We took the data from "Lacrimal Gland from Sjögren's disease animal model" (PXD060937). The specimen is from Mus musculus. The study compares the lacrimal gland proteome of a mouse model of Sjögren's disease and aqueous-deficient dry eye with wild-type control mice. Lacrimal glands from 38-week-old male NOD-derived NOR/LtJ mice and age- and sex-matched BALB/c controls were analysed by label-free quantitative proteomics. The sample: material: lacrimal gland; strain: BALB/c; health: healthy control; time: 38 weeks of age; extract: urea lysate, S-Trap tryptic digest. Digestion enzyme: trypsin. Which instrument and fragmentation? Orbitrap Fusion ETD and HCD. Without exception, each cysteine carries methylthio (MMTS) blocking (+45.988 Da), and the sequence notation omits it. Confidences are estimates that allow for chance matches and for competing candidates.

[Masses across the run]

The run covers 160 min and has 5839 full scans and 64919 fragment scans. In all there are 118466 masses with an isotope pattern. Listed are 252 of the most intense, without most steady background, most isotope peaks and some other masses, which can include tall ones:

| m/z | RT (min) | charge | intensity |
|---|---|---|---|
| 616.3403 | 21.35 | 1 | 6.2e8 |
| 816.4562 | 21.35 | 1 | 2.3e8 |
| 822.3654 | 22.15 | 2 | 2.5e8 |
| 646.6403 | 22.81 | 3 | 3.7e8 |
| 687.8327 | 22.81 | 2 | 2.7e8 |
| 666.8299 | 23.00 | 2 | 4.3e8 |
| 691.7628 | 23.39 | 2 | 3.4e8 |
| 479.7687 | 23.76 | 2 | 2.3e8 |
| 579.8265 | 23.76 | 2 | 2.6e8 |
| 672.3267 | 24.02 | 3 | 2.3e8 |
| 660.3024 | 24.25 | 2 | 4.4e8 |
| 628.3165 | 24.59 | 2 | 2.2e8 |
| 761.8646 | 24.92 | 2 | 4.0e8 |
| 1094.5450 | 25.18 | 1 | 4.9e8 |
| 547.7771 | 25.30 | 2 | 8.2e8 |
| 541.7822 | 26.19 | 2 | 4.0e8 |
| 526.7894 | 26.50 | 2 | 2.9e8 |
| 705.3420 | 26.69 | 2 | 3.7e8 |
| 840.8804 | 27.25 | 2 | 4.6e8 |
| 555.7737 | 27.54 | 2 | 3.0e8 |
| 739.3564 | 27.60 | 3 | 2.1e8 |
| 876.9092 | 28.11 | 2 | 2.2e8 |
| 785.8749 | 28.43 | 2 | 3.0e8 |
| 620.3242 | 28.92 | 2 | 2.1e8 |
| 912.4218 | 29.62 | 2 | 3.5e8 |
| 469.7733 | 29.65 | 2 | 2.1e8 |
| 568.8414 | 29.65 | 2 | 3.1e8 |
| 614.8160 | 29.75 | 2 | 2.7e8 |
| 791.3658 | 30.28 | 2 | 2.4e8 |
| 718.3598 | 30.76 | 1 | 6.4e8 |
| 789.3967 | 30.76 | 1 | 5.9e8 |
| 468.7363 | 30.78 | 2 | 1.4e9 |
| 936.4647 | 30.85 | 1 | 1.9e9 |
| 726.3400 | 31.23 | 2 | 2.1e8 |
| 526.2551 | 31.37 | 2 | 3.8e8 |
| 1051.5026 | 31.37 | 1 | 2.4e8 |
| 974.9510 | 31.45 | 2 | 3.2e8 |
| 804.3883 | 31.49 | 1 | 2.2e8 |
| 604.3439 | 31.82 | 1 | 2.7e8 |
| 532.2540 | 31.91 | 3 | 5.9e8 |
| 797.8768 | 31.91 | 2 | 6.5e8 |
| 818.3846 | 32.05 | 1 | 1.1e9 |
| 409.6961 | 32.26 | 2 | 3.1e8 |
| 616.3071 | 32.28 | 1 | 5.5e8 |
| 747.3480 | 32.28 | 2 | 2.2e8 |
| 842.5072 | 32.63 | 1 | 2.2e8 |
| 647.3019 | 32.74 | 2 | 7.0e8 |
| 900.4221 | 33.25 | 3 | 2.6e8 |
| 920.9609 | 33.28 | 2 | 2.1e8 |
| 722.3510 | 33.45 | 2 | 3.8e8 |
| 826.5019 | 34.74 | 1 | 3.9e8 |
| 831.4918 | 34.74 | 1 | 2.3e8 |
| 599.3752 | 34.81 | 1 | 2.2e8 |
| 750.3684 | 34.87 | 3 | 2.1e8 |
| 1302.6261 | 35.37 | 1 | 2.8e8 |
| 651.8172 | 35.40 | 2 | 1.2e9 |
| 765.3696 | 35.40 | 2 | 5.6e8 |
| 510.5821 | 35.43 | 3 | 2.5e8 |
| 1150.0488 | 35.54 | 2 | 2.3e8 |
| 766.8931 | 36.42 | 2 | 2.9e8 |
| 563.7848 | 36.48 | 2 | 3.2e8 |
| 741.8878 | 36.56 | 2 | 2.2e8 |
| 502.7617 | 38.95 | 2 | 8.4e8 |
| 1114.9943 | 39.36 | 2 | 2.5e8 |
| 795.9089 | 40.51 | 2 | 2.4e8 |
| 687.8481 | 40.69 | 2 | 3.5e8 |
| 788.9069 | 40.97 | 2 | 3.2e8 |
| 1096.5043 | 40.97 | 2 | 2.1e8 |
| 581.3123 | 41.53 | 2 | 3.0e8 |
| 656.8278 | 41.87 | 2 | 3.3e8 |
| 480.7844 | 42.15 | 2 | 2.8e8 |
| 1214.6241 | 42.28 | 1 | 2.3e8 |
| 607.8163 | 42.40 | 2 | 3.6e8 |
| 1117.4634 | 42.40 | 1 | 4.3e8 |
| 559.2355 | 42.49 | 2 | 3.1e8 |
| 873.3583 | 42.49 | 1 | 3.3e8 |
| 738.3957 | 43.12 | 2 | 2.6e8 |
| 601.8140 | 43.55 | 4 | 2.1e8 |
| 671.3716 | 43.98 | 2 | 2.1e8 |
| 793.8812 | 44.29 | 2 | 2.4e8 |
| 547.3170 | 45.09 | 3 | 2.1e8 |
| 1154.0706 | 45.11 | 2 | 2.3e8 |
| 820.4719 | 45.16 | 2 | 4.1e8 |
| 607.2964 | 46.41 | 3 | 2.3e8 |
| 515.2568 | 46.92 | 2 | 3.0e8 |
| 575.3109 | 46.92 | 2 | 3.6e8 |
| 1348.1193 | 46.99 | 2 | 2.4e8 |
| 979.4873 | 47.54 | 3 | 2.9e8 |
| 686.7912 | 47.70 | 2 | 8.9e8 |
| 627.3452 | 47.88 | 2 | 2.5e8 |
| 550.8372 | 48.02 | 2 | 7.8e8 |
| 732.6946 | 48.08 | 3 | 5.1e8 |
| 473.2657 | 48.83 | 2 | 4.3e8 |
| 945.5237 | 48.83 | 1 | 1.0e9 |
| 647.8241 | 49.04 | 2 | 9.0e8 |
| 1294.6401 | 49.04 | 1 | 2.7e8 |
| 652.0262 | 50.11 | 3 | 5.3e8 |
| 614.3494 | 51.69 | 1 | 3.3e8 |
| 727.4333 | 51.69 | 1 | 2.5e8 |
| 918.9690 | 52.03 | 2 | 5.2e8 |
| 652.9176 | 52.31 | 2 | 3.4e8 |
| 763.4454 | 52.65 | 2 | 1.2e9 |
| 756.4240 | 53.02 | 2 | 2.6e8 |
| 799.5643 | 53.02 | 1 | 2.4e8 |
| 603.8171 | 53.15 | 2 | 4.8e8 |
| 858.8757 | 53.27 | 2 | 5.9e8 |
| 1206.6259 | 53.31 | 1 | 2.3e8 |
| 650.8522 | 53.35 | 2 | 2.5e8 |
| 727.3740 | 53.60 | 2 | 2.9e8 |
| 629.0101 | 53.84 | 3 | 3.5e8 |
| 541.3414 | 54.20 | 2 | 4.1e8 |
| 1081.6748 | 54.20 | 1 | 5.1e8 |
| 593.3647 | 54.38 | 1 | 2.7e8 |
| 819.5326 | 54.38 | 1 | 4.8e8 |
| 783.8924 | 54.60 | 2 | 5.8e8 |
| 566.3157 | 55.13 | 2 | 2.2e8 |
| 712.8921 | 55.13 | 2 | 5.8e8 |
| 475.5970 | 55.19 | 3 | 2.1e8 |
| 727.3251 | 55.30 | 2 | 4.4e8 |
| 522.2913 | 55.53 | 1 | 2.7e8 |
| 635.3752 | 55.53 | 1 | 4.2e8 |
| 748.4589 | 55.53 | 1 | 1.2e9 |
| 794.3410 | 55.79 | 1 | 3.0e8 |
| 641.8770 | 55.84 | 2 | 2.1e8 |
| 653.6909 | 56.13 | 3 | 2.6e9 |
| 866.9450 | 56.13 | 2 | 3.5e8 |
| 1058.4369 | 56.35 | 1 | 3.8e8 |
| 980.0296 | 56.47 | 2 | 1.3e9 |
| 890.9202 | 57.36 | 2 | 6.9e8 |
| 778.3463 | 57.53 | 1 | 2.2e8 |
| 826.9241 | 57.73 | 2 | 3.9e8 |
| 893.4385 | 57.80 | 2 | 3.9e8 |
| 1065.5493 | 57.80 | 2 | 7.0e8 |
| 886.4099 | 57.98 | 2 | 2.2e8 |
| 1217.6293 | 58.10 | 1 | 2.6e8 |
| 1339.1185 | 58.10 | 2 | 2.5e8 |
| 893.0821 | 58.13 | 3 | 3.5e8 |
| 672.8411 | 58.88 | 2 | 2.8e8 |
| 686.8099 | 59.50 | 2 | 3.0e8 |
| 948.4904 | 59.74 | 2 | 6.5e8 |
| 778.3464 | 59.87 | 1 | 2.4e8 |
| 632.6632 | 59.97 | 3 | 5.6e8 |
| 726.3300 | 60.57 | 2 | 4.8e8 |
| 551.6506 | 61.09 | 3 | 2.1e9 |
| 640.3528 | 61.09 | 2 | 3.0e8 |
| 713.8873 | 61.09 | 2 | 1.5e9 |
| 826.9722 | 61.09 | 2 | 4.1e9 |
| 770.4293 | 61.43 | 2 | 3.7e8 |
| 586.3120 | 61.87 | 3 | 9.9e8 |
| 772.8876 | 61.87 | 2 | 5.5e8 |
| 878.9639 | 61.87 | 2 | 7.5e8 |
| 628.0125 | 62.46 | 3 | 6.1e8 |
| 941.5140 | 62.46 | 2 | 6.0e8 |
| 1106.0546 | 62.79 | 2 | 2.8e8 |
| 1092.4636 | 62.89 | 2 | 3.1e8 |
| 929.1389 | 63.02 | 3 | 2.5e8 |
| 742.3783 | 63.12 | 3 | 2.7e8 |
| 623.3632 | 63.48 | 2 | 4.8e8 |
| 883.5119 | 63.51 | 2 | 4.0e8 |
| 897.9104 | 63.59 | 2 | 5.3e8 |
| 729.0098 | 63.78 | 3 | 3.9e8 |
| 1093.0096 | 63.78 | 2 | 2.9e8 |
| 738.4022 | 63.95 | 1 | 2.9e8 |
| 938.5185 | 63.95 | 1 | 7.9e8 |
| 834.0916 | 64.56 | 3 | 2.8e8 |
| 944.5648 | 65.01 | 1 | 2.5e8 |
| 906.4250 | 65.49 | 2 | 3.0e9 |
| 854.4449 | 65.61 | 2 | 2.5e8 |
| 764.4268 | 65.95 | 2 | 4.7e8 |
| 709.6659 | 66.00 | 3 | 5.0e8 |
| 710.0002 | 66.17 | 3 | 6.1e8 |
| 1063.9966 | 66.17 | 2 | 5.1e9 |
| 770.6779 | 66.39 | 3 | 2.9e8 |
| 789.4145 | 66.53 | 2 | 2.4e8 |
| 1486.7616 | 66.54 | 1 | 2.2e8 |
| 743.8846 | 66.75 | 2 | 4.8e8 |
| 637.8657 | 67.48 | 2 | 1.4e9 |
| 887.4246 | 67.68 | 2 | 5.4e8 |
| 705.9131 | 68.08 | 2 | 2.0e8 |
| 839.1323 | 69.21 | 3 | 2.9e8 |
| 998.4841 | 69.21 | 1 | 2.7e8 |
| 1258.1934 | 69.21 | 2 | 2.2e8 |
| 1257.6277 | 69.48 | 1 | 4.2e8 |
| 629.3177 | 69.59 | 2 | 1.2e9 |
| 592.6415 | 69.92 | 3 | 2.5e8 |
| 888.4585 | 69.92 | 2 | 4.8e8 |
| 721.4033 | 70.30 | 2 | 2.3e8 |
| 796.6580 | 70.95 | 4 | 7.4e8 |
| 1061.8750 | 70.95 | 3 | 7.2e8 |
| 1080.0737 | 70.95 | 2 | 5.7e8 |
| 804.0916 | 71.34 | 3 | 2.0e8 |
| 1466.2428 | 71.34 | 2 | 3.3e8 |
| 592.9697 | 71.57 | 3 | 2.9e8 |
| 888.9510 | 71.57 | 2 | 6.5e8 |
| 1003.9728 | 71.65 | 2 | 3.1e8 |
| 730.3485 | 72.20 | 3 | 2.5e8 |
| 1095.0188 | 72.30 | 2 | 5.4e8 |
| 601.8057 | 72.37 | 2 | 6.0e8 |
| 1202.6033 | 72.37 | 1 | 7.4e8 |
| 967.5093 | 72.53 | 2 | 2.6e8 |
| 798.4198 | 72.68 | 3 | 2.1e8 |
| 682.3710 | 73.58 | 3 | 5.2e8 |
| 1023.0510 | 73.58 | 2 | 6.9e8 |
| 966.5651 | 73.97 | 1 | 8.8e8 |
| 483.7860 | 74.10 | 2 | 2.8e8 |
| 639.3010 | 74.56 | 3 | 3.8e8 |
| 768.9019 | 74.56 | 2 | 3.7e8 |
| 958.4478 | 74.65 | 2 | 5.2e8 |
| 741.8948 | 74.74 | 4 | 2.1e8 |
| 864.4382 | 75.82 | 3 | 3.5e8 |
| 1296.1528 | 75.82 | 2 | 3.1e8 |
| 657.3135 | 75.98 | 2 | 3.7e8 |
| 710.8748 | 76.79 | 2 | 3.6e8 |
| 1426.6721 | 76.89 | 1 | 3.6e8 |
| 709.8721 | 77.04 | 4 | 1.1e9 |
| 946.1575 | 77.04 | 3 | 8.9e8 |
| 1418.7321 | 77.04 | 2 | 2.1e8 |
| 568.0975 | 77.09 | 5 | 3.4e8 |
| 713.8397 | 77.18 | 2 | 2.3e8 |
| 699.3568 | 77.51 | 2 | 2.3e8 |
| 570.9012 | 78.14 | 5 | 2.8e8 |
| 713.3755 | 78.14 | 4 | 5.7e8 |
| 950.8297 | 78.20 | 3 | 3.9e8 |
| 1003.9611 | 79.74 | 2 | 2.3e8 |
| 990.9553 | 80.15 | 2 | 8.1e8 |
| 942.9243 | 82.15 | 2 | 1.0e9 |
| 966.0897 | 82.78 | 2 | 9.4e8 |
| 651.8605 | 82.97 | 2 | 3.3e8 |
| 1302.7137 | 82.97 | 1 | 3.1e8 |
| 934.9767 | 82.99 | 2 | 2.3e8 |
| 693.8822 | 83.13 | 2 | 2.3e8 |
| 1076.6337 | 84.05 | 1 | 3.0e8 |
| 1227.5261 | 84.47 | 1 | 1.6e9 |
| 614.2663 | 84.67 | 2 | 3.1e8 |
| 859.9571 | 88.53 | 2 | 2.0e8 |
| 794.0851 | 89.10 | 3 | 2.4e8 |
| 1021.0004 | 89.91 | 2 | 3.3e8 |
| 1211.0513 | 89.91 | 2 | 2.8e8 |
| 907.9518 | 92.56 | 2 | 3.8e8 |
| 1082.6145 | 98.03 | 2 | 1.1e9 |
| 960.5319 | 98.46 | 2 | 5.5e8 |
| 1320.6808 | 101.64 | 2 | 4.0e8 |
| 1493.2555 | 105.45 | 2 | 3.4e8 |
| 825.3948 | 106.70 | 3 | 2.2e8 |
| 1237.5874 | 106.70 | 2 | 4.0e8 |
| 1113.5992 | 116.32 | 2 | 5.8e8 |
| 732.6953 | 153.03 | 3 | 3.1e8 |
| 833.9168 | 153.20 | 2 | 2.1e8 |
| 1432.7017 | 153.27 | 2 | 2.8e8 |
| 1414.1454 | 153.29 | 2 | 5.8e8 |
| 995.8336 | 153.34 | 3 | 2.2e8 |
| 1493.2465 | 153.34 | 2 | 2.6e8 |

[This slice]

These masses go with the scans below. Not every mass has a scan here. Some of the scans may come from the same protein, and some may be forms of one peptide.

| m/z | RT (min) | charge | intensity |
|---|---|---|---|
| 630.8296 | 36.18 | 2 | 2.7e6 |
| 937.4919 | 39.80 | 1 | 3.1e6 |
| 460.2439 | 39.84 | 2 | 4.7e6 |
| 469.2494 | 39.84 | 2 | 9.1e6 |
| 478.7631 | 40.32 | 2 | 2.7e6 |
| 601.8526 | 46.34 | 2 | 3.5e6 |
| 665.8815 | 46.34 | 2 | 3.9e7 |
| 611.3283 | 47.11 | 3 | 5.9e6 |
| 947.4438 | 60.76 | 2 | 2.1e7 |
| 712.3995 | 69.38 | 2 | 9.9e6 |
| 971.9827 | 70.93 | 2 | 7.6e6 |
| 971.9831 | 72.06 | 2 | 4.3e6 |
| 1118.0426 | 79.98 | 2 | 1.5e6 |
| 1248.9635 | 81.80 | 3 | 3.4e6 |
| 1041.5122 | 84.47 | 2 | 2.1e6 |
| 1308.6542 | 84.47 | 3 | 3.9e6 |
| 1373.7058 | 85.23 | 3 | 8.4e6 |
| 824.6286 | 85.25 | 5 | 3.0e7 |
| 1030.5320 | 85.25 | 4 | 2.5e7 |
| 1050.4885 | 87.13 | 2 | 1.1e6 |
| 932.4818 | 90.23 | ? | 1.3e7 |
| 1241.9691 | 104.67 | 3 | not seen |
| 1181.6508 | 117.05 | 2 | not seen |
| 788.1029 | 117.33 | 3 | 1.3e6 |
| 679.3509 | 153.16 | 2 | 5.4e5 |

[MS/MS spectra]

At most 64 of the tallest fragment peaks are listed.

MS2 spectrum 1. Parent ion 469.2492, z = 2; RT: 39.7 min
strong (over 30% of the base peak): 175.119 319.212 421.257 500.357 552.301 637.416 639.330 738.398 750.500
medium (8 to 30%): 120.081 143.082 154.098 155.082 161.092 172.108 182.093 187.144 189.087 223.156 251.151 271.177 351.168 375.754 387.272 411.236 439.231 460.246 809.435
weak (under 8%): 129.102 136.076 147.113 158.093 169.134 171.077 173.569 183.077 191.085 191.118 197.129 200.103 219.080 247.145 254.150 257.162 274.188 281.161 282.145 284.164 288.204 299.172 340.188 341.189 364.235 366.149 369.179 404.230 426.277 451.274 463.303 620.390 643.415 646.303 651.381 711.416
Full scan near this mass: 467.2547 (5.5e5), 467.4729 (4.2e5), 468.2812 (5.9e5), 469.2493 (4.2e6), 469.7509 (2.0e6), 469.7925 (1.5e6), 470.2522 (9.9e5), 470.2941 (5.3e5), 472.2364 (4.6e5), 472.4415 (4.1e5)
Explained peaks: imm F at 120.08, y1-NH3 at 158.09, a2 at 172.11, y1 at 175.12, b2-H2O at 182.09, b2-NH3 at 183.08, internal SM-CO at 191.09, b2 at 200.10, internal SM at 219.08, internal FV at 247.15, y2-NH3 at 257.16, a3 at 271.18, y2 at 274.19, b3-H2O at 281.16, b3-NH3 at 282.15, b3 at 299.17, internal SMF at 366.15, b4-NH3 at 369.18, y3-NH3 at 404.23, y3 at 421.26, precursor-H2O++ at 460.25, y4 at 552.30, y5 at 639.33, b6-H2O at 646.30, y6 at 738.40, y7 at 809.44
Proposed peptides:
#1 QAVSMFVR	0.99
Source protein: Alpha-aminoadipic semialdehyde dehydrogenase (Aldh7a1, Q9DBF1)

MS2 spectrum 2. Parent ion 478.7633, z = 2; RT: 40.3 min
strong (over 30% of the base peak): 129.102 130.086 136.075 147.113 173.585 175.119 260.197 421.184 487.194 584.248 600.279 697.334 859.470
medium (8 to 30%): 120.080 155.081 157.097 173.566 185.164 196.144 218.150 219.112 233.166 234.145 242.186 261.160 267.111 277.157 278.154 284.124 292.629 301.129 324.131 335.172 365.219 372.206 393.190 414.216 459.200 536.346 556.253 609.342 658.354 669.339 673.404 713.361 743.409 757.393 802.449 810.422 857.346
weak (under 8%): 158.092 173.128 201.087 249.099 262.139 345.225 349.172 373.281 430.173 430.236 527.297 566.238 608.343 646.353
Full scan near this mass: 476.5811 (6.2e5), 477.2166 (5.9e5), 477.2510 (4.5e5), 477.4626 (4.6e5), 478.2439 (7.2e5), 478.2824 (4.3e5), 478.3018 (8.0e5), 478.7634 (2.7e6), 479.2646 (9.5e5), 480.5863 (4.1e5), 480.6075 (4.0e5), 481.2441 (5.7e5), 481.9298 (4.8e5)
Explained peaks: y1-H2O at 129.10, y1-NH3 at 130.09, imm Y at 136.08, y1 at 147.11, b2 at 155.08, y2-H2O at 242.19, internal EH-H2O at 249.10, y2 at 260.20, internal EH at 267.11, internal YI at 277.16, b3 at 284.12, b5++ at 292.63, internal HY at 301.13, internal GEH at 324.13, b6++ at 349.17, y3 at 373.28, a4 at 393.19, internal HYI at 414.22, b4 at 421.18, internal EHY at 430.17, y7++ at 430.24, internal GEHY at 487.19, internal HYII at 527.30, y4 at 536.35, a5 at 556.25, b5-H2O at 566.24, b5 at 584.25, a6 at 669.34, y5 at 673.40, b6 at 697.33, y6 at 802.45, b7 at 810.42, y7 at 859.47
Proposed peptides:
#1 PGEHYIIK	0.99
Source protein: Arginase-1 (Arg1, Q61176)

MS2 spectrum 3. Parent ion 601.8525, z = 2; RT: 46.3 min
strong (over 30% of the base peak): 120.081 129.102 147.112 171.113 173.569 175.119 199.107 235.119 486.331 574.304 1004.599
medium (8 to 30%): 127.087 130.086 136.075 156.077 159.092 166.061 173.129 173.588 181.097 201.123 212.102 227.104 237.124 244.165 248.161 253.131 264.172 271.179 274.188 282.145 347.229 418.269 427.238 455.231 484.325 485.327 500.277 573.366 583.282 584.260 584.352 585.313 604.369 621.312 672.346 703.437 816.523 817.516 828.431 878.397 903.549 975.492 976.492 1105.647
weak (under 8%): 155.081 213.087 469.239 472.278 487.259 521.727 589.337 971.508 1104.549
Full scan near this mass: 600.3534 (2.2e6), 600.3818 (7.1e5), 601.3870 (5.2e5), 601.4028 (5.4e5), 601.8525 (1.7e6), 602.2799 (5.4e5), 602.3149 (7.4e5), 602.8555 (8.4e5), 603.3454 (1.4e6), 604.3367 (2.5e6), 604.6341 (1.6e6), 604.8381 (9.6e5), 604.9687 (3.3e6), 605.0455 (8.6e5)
Explained peaks: y1-H2O at 129.10, y1-NH3 at 130.09, y1 at 147.11, a2 at 171.11, b2-H2O at 181.10, b2 at 199.11, y2 at 248.16, b3-H2O at 282.15, y3 at 347.23, y4 at 418.27, a5 at 472.28, b5 at 500.28, y6 at 604.37, y7 at 703.44, y8 at 816.52, y9 at 903.55, y10 at 1004.60, y11 at 1105.65
Proposed peptides:
#1 PTTSLVSVAVTK	0.99
Source protein: Alpha-aminoadipic semialdehyde dehydrogenase (Aldh7a1, Q9DBF1)

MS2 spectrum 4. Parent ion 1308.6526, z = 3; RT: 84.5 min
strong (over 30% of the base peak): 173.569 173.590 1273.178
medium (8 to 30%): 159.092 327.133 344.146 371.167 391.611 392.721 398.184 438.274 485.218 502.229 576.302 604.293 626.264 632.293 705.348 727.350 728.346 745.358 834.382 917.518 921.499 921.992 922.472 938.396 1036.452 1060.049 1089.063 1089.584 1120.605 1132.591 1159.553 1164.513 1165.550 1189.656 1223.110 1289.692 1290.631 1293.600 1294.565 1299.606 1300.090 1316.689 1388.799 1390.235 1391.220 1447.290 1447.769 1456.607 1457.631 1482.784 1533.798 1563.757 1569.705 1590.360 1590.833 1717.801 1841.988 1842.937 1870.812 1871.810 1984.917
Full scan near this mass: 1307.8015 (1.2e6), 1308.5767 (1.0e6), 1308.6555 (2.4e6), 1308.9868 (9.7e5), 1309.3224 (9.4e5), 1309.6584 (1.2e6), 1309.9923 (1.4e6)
Explained peaks: imm W at 159.09, b3 at 344.15, y9-NH3++ at 502.23, y17++ at 921.50, y20++ at 1089.06, y21++ at 1132.59, y10-NH3 at 1159.55, y24++ at 1273.18, y11 at 1289.69, y25++ at 1316.69, y26++ at 1390.24, y17 at 1841.99
Proposed peptides:
#1 EVDWSQNTAIFSPAISPTHPGEGLVLRPLCTADLNK via the M+1 peak	0.60
#2 none of these	0.40
Source protein: Glucosamine 6-phosphate N-acetyltransferase (Gnpnat1, Q9JK38), if the peptide is right

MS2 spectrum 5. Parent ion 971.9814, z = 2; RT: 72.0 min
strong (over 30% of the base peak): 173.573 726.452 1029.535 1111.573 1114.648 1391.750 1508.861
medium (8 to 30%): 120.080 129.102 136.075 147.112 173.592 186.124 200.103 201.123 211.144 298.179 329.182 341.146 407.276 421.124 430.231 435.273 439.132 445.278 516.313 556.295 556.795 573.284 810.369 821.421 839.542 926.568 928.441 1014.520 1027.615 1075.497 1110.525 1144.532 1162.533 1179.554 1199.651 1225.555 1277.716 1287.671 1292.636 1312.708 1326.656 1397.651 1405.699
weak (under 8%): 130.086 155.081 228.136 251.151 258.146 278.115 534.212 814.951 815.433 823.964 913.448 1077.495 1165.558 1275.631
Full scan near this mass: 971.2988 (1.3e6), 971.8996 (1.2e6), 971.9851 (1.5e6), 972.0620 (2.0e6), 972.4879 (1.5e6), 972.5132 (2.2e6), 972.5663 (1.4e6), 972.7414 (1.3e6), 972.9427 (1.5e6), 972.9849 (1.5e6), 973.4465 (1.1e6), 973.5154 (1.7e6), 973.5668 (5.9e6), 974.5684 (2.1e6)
Explained peaks: y1-H2O at 129.10, y1-NH3 at 130.09, imm Y at 136.08, y1 at 147.11, internal SLP at 298.18, internal TIN at 329.18, b4-H2O at 421.12, b4 at 439.13, y4 at 445.28, y5 at 516.31, y7 at 726.45, y8 at 839.54, y9 at 926.57, y10 at 1027.62, y11 at 1114.65, y12 at 1277.72, y13 at 1391.75
Proposed peptides:
#1 STCTINYSTSLPLAQGIK	0.99
Source protein: Alpha-aminoadipic semialdehyde dehydrogenase (Aldh7a1, Q9DBF1)

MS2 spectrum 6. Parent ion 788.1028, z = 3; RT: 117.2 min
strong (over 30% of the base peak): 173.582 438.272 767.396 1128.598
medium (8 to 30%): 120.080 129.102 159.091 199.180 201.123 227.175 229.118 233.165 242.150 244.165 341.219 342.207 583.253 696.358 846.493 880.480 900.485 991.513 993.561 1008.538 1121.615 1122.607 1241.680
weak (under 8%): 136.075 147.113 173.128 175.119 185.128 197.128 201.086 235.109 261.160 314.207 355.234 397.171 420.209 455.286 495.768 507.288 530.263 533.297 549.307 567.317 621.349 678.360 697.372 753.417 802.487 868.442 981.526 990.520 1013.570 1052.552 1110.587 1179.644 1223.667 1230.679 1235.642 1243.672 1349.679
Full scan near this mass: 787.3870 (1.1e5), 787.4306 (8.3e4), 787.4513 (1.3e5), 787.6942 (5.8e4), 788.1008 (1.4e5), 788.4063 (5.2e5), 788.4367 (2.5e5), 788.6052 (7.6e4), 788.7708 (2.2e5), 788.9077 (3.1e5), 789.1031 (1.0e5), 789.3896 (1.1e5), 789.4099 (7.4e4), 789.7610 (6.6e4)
Explained peaks: imm F at 120.08, y1-H2O at 129.10, y1 at 147.11, internal SL-CO at 173.13, internal LA at 185.13, internal LL-CO at 199.18, internal AE at 201.09, internal SL at 201.12, internal LL at 227.18, internal LD at 229.12, a2 at 233.17, internal LQ at 242.15, y2 at 244.17, b2 at 261.16, internal SLL at 314.21, y3 at 341.22, internal LLQ at 355.23, y4 at 438.27, internal LLLD at 455.29, y9-H2O++ at 495.77, b5 at 530.26, y5-H2O at 549.31, y5 at 567.32, y6 at 696.36, y7 at 767.40, y8 at 880.48, b9 at 900.49, y9-H2O at 990.52, y9-NH3 at 991.51, y9 at 1008.54, b10 at 1013.57, b11-H2O at 1110.59, y10 at 1121.62, b11 at 1128.60, b12-H2O at 1223.67, b12 at 1241.68
Proposed peptides:
#1 FLGPDGSLLLDLLQLAEEPPPK	0.99
Source protein: Nicotinate phosphoribosyltransferase (Naprt, Q8CC86)

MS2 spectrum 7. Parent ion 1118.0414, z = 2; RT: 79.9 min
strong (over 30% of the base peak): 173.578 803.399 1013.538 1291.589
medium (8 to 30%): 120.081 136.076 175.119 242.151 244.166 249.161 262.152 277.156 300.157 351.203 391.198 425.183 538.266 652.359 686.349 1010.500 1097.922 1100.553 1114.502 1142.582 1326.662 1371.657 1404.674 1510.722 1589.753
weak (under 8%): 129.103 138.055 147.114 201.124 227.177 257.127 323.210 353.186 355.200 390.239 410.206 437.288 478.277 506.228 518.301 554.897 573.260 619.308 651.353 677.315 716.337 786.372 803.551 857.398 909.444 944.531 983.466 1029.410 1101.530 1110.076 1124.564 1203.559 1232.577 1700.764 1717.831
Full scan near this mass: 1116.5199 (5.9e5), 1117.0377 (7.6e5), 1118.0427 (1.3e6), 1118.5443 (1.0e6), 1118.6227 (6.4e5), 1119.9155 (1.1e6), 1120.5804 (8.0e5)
Explained peaks: imm Y at 136.08, y1 at 175.12, internal SL at 201.12, internal LQ at 242.15, a2 at 249.16, internal QQ at 257.13, y2 at 262.15, b2 at 277.16, b3 at 390.24, y3 at 391.20, y4 at 506.23, b4 at 518.30, y5 at 619.31, b6-NH3 at 686.35, y7-NH3 at 786.37, y7 at 803.40, b8 at 944.53, y9 at 1013.54, y10-H2O at 1124.56, y10 at 1142.58, y11 at 1291.59, y12 at 1404.67, y14 at 1589.75, y15-NH3 at 1700.76, y15 at 1717.83
Proposed peptides:
#1 LYLQQGQLCEPLPSLDESR	0.99
Source protein: Nicotinate phosphoribosyltransferase (Naprt, Q8CC86)

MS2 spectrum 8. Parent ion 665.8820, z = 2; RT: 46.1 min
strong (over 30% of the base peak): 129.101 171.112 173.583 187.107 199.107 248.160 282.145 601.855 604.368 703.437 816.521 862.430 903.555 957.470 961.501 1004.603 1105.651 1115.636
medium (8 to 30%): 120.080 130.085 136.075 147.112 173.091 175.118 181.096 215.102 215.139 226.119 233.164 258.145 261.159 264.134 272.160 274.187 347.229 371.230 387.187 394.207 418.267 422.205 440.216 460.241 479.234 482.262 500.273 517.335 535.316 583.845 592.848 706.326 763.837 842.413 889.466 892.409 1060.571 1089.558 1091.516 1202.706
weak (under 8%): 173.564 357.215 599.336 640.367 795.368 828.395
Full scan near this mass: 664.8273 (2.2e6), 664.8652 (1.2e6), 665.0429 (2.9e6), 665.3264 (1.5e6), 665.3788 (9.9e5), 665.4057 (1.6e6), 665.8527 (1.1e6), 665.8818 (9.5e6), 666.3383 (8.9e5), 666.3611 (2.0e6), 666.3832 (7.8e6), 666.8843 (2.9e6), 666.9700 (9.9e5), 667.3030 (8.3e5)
Compared with scan 3, the neutral mass is about 128.06 Da heavier. The two peak together, so the shorter may have broken off the longer in the ion source. The peaks in common include scan 3's y3, y4, y6, y7, y8, y9, y10 and y11.
Explained peaks: y1-H2O at 129.10, y1-NH3 at 130.09, y1 at 147.11, internal VA at 171.11, internal PT-H2O at 181.10, internal VS at 187.11, internal PT at 199.11, b3 at 226.12, y2 at 248.16, internal SVA at 258.15, internal AVT at 272.16, y3 at 347.23, internal VSVA at 357.22, internal VAVT at 371.23, internal PTTS at 387.19, y4 at 418.27, internal PTTSL at 500.27, y5 at 517.34, y12-H2O++ at 592.85, y12++ at 601.86, y6 at 604.37, y7 at 703.44, y8 at 816.52, y9 at 903.56, y10 at 1004.60, y11 at 1105.65, y12 at 1202.71
Proposed peptides:
#1 GAPTTSLVSVAVTK	0.99
Source protein: Alpha-aminoadipic semialdehyde dehydrogenase (Aldh7a1, Q9DBF1)

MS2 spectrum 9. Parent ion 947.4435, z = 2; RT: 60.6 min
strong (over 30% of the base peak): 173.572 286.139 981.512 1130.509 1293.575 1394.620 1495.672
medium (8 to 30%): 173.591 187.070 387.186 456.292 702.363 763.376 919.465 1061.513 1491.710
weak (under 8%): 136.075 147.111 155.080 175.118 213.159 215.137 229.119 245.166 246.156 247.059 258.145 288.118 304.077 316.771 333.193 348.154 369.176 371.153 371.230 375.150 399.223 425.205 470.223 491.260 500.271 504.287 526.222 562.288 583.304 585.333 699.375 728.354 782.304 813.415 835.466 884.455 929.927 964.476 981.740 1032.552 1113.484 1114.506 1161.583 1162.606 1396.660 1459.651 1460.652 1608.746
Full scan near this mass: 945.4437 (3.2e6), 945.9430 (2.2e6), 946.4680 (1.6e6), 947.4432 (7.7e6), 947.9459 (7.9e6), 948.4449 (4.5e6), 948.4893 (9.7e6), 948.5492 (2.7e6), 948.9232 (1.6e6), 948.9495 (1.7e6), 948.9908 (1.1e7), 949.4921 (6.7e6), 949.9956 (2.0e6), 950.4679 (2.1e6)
Explained peaks: imm Y at 136.08, y1 at 175.12, b2 at 187.07, internal VI at 213.16, internal IT at 215.14, internal EV at 229.12, y2 at 246.16, internal CP at 247.06, a3 at 258.15, b3 at 286.14, a4 at 371.23, b4 at 399.22, y4 at 456.29, y9++ at 491.26, b5 at 500.27, internal PANNE at 526.22, b6-H2O at 583.30, y5 at 585.33, y6 at 699.38, y7 at 813.42, y8 at 884.46, y9-NH3 at 964.48, y9 at 981.51, y10-NH3 at 1113.48, y10 at 1130.51, y11 at 1293.58, y12 at 1394.62, y13 at 1495.67, y14 at 1608.75
Proposed peptides:
#1 GEVITTYCPANNEPIAR	0.99
Source protein: Alpha-aminoadipic semialdehyde dehydrogenase (Aldh7a1, Q9DBF1)

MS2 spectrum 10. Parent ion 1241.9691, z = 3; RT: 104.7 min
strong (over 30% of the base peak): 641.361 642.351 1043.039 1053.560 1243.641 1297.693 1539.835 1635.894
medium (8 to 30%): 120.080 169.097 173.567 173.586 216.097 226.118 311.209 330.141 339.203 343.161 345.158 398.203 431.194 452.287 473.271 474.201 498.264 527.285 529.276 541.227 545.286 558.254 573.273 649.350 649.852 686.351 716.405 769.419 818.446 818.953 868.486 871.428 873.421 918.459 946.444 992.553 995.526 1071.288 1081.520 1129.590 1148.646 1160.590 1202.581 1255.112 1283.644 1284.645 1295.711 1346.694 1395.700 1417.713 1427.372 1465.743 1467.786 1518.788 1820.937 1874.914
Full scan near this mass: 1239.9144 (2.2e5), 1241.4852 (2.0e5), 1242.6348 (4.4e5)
Explained peaks: imm F at 120.08, b2 at 216.10, internal PAG at 226.12, b3 at 330.14, internal GLPA at 339.20, internal NLD at 343.16, internal APTQ at 398.20, internal DPFA at 431.19, y4 at 473.27, y5-NH3 at 527.29, internal PAGGFV at 529.28, b5-NH3 at 541.23, b5 at 558.25, y6 at 641.36, y14++ at 649.35, y14++ 13C at 649.85, y8 at 769.42, y18++ at 818.45, y18++ 13C at 818.95, y9 at 868.49, b8 at 873.42, y12 at 1129.59, y14 at 1297.69, y30-NH3++ at 1417.71, y16 at 1467.79, y18 at 1635.89
Proposed peptides:
#1 SQNLDPFADLSDLSSSLQGLPAGLPAGGFVGAPAPTQK	0.90
Source protein: Cyclin-G-associated kinase (Gak, Q99KY4)

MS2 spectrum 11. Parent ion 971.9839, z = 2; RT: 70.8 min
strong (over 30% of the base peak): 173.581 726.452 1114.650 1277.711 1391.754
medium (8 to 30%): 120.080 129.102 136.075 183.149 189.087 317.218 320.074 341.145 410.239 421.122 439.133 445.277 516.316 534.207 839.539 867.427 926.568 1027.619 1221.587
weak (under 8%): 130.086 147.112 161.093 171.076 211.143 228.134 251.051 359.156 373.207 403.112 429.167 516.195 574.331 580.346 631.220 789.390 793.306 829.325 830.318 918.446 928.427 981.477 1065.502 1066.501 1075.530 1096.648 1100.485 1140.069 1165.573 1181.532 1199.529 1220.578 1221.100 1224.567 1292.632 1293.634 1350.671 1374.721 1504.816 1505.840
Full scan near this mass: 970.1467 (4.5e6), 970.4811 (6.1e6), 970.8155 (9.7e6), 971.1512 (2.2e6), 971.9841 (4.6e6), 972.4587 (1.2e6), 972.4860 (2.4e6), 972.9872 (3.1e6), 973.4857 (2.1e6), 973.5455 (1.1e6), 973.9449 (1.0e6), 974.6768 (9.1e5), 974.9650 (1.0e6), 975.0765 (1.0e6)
Same precursor as scan 5. Recurring here: that scan's y5, y7, y8, y9, y10, y11, y12 and y13.
Explained peaks: y1-H2O at 129.10, y1-NH3 at 130.09, imm Y at 136.08, y1 at 147.11, a2 at 161.09, b2-H2O at 171.08, internal LP-CO at 183.15, b2 at 189.09, internal LP at 211.14, internal IN at 228.13, internal TC at 251.05, y3 at 317.22, b3-H2O at 320.07, internal PLAQ at 410.24, b4-H2O at 421.12, b4 at 439.13, y4 at 445.28, y5 at 516.32, b5-H2O at 534.21, internal PLAQGI at 580.35, y7 at 726.45, b7 at 829.33, y8 at 839.54, y9 at 926.57, y10 at 1027.62, y11-H2O at 1096.65, y11 at 1114.65, y12 at 1277.71, y13-NH3 at 1374.72, y13 at 1391.75
Proposed peptides:
#1 STCTINYSTSLPLAQGIK	0.99
Source protein: Alpha-aminoadipic semialdehyde dehydrogenase (Aldh7a1, Q9DBF1)

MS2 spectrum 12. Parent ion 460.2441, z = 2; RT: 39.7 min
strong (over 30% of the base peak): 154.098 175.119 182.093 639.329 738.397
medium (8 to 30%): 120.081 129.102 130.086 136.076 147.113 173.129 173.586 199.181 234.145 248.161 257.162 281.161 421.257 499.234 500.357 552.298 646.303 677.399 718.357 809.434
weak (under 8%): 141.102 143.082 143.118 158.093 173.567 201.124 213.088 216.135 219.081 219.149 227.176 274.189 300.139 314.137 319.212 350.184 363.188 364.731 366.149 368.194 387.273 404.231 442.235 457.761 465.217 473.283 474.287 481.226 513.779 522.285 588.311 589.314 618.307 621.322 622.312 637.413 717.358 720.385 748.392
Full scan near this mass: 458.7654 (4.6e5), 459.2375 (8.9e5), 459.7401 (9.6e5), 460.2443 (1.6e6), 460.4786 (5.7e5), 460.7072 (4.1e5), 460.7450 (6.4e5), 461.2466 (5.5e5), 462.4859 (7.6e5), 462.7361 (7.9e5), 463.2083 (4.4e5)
Explained peaks: -
Proposed peptides: unknown

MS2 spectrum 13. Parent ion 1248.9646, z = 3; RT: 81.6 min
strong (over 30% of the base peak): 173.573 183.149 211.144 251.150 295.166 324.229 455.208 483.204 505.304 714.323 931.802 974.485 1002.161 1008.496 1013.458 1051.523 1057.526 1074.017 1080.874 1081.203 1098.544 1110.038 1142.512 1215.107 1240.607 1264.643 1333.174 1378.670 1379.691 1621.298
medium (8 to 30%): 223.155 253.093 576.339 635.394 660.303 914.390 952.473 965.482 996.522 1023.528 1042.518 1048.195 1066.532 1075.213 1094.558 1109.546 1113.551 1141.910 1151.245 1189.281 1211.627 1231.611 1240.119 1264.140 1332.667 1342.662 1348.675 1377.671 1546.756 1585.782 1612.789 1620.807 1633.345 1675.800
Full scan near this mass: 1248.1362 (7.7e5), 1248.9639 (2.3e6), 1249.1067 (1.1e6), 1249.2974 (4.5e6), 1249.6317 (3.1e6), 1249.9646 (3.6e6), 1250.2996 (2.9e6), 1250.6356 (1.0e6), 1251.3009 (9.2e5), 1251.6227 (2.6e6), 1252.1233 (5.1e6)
Explained peaks: y2 at 295.17, internal PIL at 324.23, a4 at 455.21, b4 at 483.20, y4 at 505.30, y5 at 576.34, internal PGNYVE at 660.30, b8 at 914.39, b9 at 1013.46, b20++ at 1074.02, b21++ at 1109.55, b21++ 13C at 1110.04, b10 at 1142.51, b24++ at 1264.14, b24++ 13C at 1264.64, b25++ at 1332.67, b25++ 13C at 1333.17, b30++ at 1620.81, b30++ 13C at 1621.30
Proposed peptides:
#1 VMDHPGNYVEPTIVTGLAHDAPIVHQETFAPILY	0.90
Source protein: Alpha-aminoadipic semialdehyde dehydrogenase (Aldh7a1, Q9DBF1)

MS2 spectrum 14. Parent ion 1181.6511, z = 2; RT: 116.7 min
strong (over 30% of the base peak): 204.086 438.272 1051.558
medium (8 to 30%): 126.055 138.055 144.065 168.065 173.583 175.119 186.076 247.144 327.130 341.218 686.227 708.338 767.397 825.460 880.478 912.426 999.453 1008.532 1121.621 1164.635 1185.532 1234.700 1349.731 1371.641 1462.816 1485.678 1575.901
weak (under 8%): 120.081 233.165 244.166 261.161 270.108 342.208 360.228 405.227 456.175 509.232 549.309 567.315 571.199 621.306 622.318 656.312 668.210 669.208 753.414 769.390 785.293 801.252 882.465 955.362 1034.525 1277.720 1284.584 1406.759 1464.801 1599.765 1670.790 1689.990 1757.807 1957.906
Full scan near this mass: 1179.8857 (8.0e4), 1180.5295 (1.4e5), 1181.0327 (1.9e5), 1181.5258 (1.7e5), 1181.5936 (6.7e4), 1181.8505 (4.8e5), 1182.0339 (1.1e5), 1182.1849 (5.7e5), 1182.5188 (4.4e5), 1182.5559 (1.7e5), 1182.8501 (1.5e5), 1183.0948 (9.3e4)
The same neutral mass as scan 6, in a different charge state. Recurring here: that scan's y2, y3, y4, y5, y7, y8, y9 and y10.
Explained peaks: imm F at 120.08, a2 at 233.17, y2 at 244.17, b2 at 261.16, internal GPD at 270.11, internal GPDG at 327.13, y3 at 341.22, y4 at 438.27, y5-H2O at 549.31, y5 at 567.32, y7 at 767.40, b8-H2O at 769.39, y8 at 880.48, b9-H2O at 882.47, y9 at 1008.53, y10 at 1121.62, y11 at 1234.70, y12 at 1349.73, y13 at 1462.82, b14-H2O at 1464.80, y14 at 1575.90
Proposed peptides:
#1 FLGPDGSLLLDLLQLAEEPPPK	0.99
Source protein: Nicotinate phosphoribosyltransferase (Naprt, Q8CC86)

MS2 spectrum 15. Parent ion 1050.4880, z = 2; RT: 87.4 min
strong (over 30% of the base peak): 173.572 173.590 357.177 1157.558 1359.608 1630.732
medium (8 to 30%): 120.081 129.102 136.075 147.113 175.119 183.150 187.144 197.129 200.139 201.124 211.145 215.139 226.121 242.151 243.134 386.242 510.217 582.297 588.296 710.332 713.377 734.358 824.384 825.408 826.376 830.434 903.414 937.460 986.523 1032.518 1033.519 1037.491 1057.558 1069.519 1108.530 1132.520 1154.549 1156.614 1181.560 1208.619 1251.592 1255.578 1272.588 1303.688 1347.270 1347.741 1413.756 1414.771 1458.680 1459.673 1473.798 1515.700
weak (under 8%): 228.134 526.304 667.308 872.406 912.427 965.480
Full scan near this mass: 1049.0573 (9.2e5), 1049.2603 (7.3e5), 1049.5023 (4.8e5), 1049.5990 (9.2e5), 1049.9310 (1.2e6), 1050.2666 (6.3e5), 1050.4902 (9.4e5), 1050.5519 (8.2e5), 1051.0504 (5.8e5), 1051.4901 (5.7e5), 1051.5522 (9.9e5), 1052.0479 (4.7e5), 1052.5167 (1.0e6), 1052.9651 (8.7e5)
Explained peaks: imm Y at 136.08, y1 at 175.12, a2 at 215.14, b2 at 243.13, b3 at 357.18, y4 at 510.22, y6 at 710.33, y7 at 824.38, y16++ at 872.41, y8 at 937.46, y10 at 1157.56, y11 at 1272.59, y12 at 1359.61, y13 at 1458.68, b14-H2O at 1459.67, y14 at 1515.70, y15 at 1630.73
Proposed peptides:
#1 LENIN[Deamidated]GVSDGYLNSLCSVR	0.90
Source protein: Desmoplakin (Dsp, E9Q557)

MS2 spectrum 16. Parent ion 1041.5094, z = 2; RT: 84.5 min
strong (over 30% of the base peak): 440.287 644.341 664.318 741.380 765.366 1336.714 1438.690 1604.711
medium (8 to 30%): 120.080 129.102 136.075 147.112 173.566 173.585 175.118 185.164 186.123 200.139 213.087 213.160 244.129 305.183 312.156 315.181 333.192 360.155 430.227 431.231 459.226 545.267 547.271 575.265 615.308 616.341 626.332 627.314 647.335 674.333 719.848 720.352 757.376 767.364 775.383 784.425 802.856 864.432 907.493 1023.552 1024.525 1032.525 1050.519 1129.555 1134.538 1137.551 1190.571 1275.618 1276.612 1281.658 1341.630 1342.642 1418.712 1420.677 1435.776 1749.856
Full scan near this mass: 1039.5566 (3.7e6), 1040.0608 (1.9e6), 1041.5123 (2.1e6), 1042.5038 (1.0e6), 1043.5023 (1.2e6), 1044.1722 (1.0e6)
Explained peaks: imm F at 120.08, y1-H2O at 129.10, y1 at 147.11, b2 at 186.12, y2-H2O at 200.14, internal PD at 213.09, y3 at 305.18, internal PDV at 312.16, b3-H2O at 315.18, b3 at 333.19, internal FPD at 360.16, internal FPDV at 459.23, b5 at 545.27, internal PGFSW at 575.27, b6-H2O at 626.33, b6-NH3 at 627.31, b6 at 644.34, y6 at 664.32, internal PGFSWV at 674.33, y13++ at 719.85, y13++ 13C at 720.35, b7 at 741.38, y7 at 765.37, y8 at 864.43, b10 at 1032.53, y9 at 1050.52, y10 at 1137.55, y12 at 1341.63, y12 13C at 1342.64, b13 at 1418.71, y13-H2O at 1420.68, y13 at 1438.69, y16 at 1749.86
Proposed peptides:
#1 GKFPDVPGFSWVTPCISAK	0.99
Source protein: Arginase-1 (Arg1, Q61176)

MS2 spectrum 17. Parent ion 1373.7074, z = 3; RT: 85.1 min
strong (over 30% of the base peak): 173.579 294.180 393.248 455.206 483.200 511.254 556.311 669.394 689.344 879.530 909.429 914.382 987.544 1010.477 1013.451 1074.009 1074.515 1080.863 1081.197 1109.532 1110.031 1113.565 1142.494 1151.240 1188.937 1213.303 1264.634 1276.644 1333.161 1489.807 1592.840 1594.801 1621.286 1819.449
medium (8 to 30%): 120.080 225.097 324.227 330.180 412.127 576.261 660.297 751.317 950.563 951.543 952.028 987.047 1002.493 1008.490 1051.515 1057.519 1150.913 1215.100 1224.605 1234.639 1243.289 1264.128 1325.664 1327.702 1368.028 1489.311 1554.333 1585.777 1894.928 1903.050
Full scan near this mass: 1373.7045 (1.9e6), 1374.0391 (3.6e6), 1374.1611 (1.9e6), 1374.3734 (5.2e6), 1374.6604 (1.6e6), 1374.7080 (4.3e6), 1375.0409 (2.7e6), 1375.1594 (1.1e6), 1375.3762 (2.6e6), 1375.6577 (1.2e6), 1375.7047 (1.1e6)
Against scan 13, the neutral mass is about 374.23 Da heavier. Shared peaks include that scan's b4, b8, b9, b10, b20++, b21++ and b24++. Shifted by that mass: that scan's y2 to 669.39 (y5 here), y4 to 879.53 (y7 here), y5 to 950.56 (y8 here).
Explained peaks: imm F at 120.08, y2 at 294.18, internal PIL at 324.23, y3 at 393.25, a4 at 455.21, b4 at 483.20, y4 at 556.31, internal PGNYVE at 660.30, y5 at 669.39, b7 at 751.32, y7 at 879.53, b8 at 914.38, y8 at 950.56, y17++ at 987.05, y17++ 13C at 987.54, b9 at 1013.45, b20++ at 1074.01, b20++ 13C at 1074.52, b21++ at 1109.53, b21++ 13C at 1110.03, b10 at 1142.49, b24++ at 1264.13, b24++ 13C at 1264.63, precursor-NH3+++ at 1368.03, y27++ at 1489.31, y27++ 13C at 1489.81, y13 at 1592.84, b18 at 1894.93
Proposed peptides:
#1 VMDHPGNYVEPTIVTGLAHDAPIVHQETFAPILYVFK	0.90
Source protein: Alpha-aminoadipic semialdehyde dehydrogenase (Aldh7a1, Q9DBF1)

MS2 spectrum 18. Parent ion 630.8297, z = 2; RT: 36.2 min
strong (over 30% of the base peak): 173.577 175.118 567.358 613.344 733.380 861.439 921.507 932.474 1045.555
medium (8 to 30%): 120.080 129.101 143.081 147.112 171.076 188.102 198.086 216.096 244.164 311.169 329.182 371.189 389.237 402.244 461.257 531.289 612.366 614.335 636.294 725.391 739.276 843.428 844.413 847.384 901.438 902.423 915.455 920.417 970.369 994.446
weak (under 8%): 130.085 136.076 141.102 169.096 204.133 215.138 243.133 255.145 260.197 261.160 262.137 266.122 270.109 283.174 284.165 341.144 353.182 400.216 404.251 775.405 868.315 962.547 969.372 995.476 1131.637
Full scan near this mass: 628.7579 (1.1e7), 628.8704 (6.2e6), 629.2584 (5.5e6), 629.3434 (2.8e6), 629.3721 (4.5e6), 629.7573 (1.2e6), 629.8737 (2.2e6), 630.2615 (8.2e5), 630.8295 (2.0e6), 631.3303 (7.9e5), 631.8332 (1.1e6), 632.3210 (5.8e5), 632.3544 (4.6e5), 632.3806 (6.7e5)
Explained peaks: y1 at 175.12, a2 at 188.10, b2-H2O at 198.09, internal TL at 215.14, b2 at 216.10, b3-H2O at 311.17, b3 at 329.18, b4 at 400.22, y3 at 402.24, y4 at 531.29, y6 at 733.38, y7-H2O at 843.43, y7-NH3 at 844.41, y7 at 861.44, y8-NH3 at 915.46, y8 at 932.47, y9 at 1045.56
Proposed peptides:
#1 NTLAQTTENLR	0.99
Source protein: Desmoplakin (Dsp, E9Q557)

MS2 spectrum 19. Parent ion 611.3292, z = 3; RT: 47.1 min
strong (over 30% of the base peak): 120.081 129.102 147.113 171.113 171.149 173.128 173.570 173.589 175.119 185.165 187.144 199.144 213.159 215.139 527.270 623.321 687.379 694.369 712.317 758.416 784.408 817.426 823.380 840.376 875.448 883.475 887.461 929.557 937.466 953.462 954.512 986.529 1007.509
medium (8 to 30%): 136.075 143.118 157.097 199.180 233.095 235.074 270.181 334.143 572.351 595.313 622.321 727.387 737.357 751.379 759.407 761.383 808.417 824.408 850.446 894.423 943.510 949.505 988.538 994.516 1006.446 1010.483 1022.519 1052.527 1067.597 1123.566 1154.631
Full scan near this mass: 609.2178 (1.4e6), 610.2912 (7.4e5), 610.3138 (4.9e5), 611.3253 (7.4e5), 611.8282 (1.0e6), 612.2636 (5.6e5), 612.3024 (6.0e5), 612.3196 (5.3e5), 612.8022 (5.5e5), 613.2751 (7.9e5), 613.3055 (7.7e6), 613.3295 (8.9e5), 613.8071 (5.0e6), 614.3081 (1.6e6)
Explained peaks: a2 at 171.15, y1 at 175.12, b2 at 199.14, internal VLG at 270.18, y5 at 527.27, y6-NH3 at 623.32, y7 at 727.39, y8 at 784.41, y17-H2O++ at 808.42, y17++ at 817.43, y9 at 883.48, b10 at 949.51, y10 at 954.51, y11 at 1067.60, y12 at 1154.63
Proposed peptides:
#1 VVLGGDHSLAVGSISGHAR	0.99
Source protein: Arginase-1 (Arg1, Q61176)

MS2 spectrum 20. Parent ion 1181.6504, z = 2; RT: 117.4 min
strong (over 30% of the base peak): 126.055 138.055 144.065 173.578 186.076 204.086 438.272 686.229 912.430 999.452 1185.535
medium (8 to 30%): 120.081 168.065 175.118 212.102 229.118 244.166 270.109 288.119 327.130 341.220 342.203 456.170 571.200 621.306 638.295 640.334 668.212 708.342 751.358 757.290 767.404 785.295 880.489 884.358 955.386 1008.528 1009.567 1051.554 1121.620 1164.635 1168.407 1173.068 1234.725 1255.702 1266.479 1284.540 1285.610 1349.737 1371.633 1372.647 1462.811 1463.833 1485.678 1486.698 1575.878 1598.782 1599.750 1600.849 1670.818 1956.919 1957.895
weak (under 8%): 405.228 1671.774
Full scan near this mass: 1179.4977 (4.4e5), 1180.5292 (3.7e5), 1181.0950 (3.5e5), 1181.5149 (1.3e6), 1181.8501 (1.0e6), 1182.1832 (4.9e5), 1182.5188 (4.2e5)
The same neutral mass as scan 6, in a different charge state and at about the same time. Recurring here: scan 6's y2, y3, y4, y7, y8, y9 and y10.
Explained peaks: imm F at 120.08, y2 at 244.17, y3 at 341.22, y4 at 438.27, y7 at 767.40, y8 at 880.49, y9 at 1008.53, y20++ at 1051.55, y10 at 1121.62, y11 at 1234.73, y12 at 1349.74, y13 at 1462.81, y14 at 1575.88
Proposed peptides:
#1 FLGPDGSLLLDLLQLAEEPPPK	0.99
Source protein: Nicotinate phosphoribosyltransferase (Naprt, Q8CC86)

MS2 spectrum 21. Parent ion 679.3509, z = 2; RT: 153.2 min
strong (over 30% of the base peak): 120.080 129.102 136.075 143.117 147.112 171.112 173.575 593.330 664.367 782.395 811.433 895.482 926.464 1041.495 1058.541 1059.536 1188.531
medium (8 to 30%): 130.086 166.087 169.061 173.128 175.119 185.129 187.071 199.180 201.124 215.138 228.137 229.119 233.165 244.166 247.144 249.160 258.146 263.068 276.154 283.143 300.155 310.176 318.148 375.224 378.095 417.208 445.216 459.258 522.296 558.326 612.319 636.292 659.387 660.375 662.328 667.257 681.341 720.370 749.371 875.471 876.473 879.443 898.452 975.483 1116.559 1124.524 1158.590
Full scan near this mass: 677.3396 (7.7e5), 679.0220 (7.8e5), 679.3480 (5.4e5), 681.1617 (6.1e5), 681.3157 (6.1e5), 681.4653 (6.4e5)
Explained peaks: y1-H2O at 129.10, y1-NH3 at 130.09, imm Y at 136.08, y1 at 147.11, b2-H2O at 169.06, b2 at 187.07, b3 at 300.16, y2 at 310.18, y5 at 681.34, y6 at 782.40, y7 at 895.48, y8 at 1058.54
Proposed peptides:
#1 EGLYITEEIYK	0.90
Source protein: Arginase-1 (Arg1, Q61176)

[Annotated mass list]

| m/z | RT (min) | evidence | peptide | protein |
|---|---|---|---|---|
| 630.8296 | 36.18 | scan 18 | NTLAQTTENLR | Dsp |
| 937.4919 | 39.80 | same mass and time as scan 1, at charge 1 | QAVSMFVR | Aldh7a1 |
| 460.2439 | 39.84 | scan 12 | no label | - |
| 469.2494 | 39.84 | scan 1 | QAVSMFVR | Aldh7a1 |
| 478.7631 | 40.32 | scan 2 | PGEHYIIK | Arg1 |
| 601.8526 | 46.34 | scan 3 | PTTSLVSVAVTK | Aldh7a1 |
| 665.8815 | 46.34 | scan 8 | GAPTTSLVSVAVTK | Aldh7a1 |
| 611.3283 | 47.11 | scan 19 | VVLGGDHSLAVGSISGHAR | Arg1 |
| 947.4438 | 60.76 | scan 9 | GEVITTYCPANNEPIAR | Aldh7a1 |
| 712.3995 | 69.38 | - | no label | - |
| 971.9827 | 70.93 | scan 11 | STCTINYSTSLPLAQGIK | Aldh7a1 |
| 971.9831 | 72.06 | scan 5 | STCTINYSTSLPLAQGIK | Aldh7a1 |
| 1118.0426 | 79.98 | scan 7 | LYLQQGQLCEPLPSLDESR | Naprt |
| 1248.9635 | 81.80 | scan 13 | VMDHPGNYVEPTIVTGLAHDAPIVHQETFAPILY | Aldh7a1 |
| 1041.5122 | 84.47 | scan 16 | GKFPDVPGFSWVTPCISAK | Arg1 |
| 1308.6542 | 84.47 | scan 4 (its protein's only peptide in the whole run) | EVDWSQNTAIFSPAISPTHPGEGLVLRPLCTADLNK via the M+1 peak (uncertain) | Gnpnat1, if the peptide is right (rests on one peptide) |
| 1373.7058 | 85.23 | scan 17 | VMDHPGNYVEPTIVTGLAHDAPIVHQETFAPILYVFK | Aldh7a1 |
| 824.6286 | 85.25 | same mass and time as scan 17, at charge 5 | VMDHPGNYVEPTIVTGLAHDAPIVHQETFAPILYVFK | Aldh7a1 |
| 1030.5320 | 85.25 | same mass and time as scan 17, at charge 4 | VMDHPGNYVEPTIVTGLAHDAPIVHQETFAPILYVFK | Aldh7a1 |
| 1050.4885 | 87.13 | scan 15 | LENIN[Deamidated]GVSDGYLNSLCSVR | Dsp |
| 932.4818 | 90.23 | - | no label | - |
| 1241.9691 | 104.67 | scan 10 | SQNLDPFADLSDLSSSLQGLPAGLPAGGFVGAPAPTQK | Gak |
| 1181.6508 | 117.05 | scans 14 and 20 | FLGPDGSLLLDLLQLAEEPPPK | Naprt |
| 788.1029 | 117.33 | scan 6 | FLGPDGSLLLDLLQLAEEPPPK | Naprt |
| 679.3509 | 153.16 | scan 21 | EGLYITEEIYK | Arg1 |

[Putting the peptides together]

- Scans 1, 3, 5, 8, 9, 11, 13 and 17: 7 peptides of Alpha-aminoadipic semialdehyde dehydrogenase (Aldh7a1, Q9DBF1). These scans cover residues 63-79, 219-232, 376-383, 401-437 and 520-537 of its 539 residues.
- Scans 2, 16, 19 and 21: 4 peptides of Arginase-1 (Arg1, Q61176). These scans cover residues 95-113, 154-172, 184-191 and 256-266 of its 323 residues.
- Scans 6, 7, 14 and 20: 2 peptides of Nicotinate phosphoribosyltransferase (Naprt, Q8CC86). These scans cover residues 426-447 and 476-494 of its 538 residues.
- Scans 15 and 18: 2 peptides of Desmoplakin (Dsp, E9Q557). These scans cover residues 765-783 and 1426-1436 of its 2883 residues.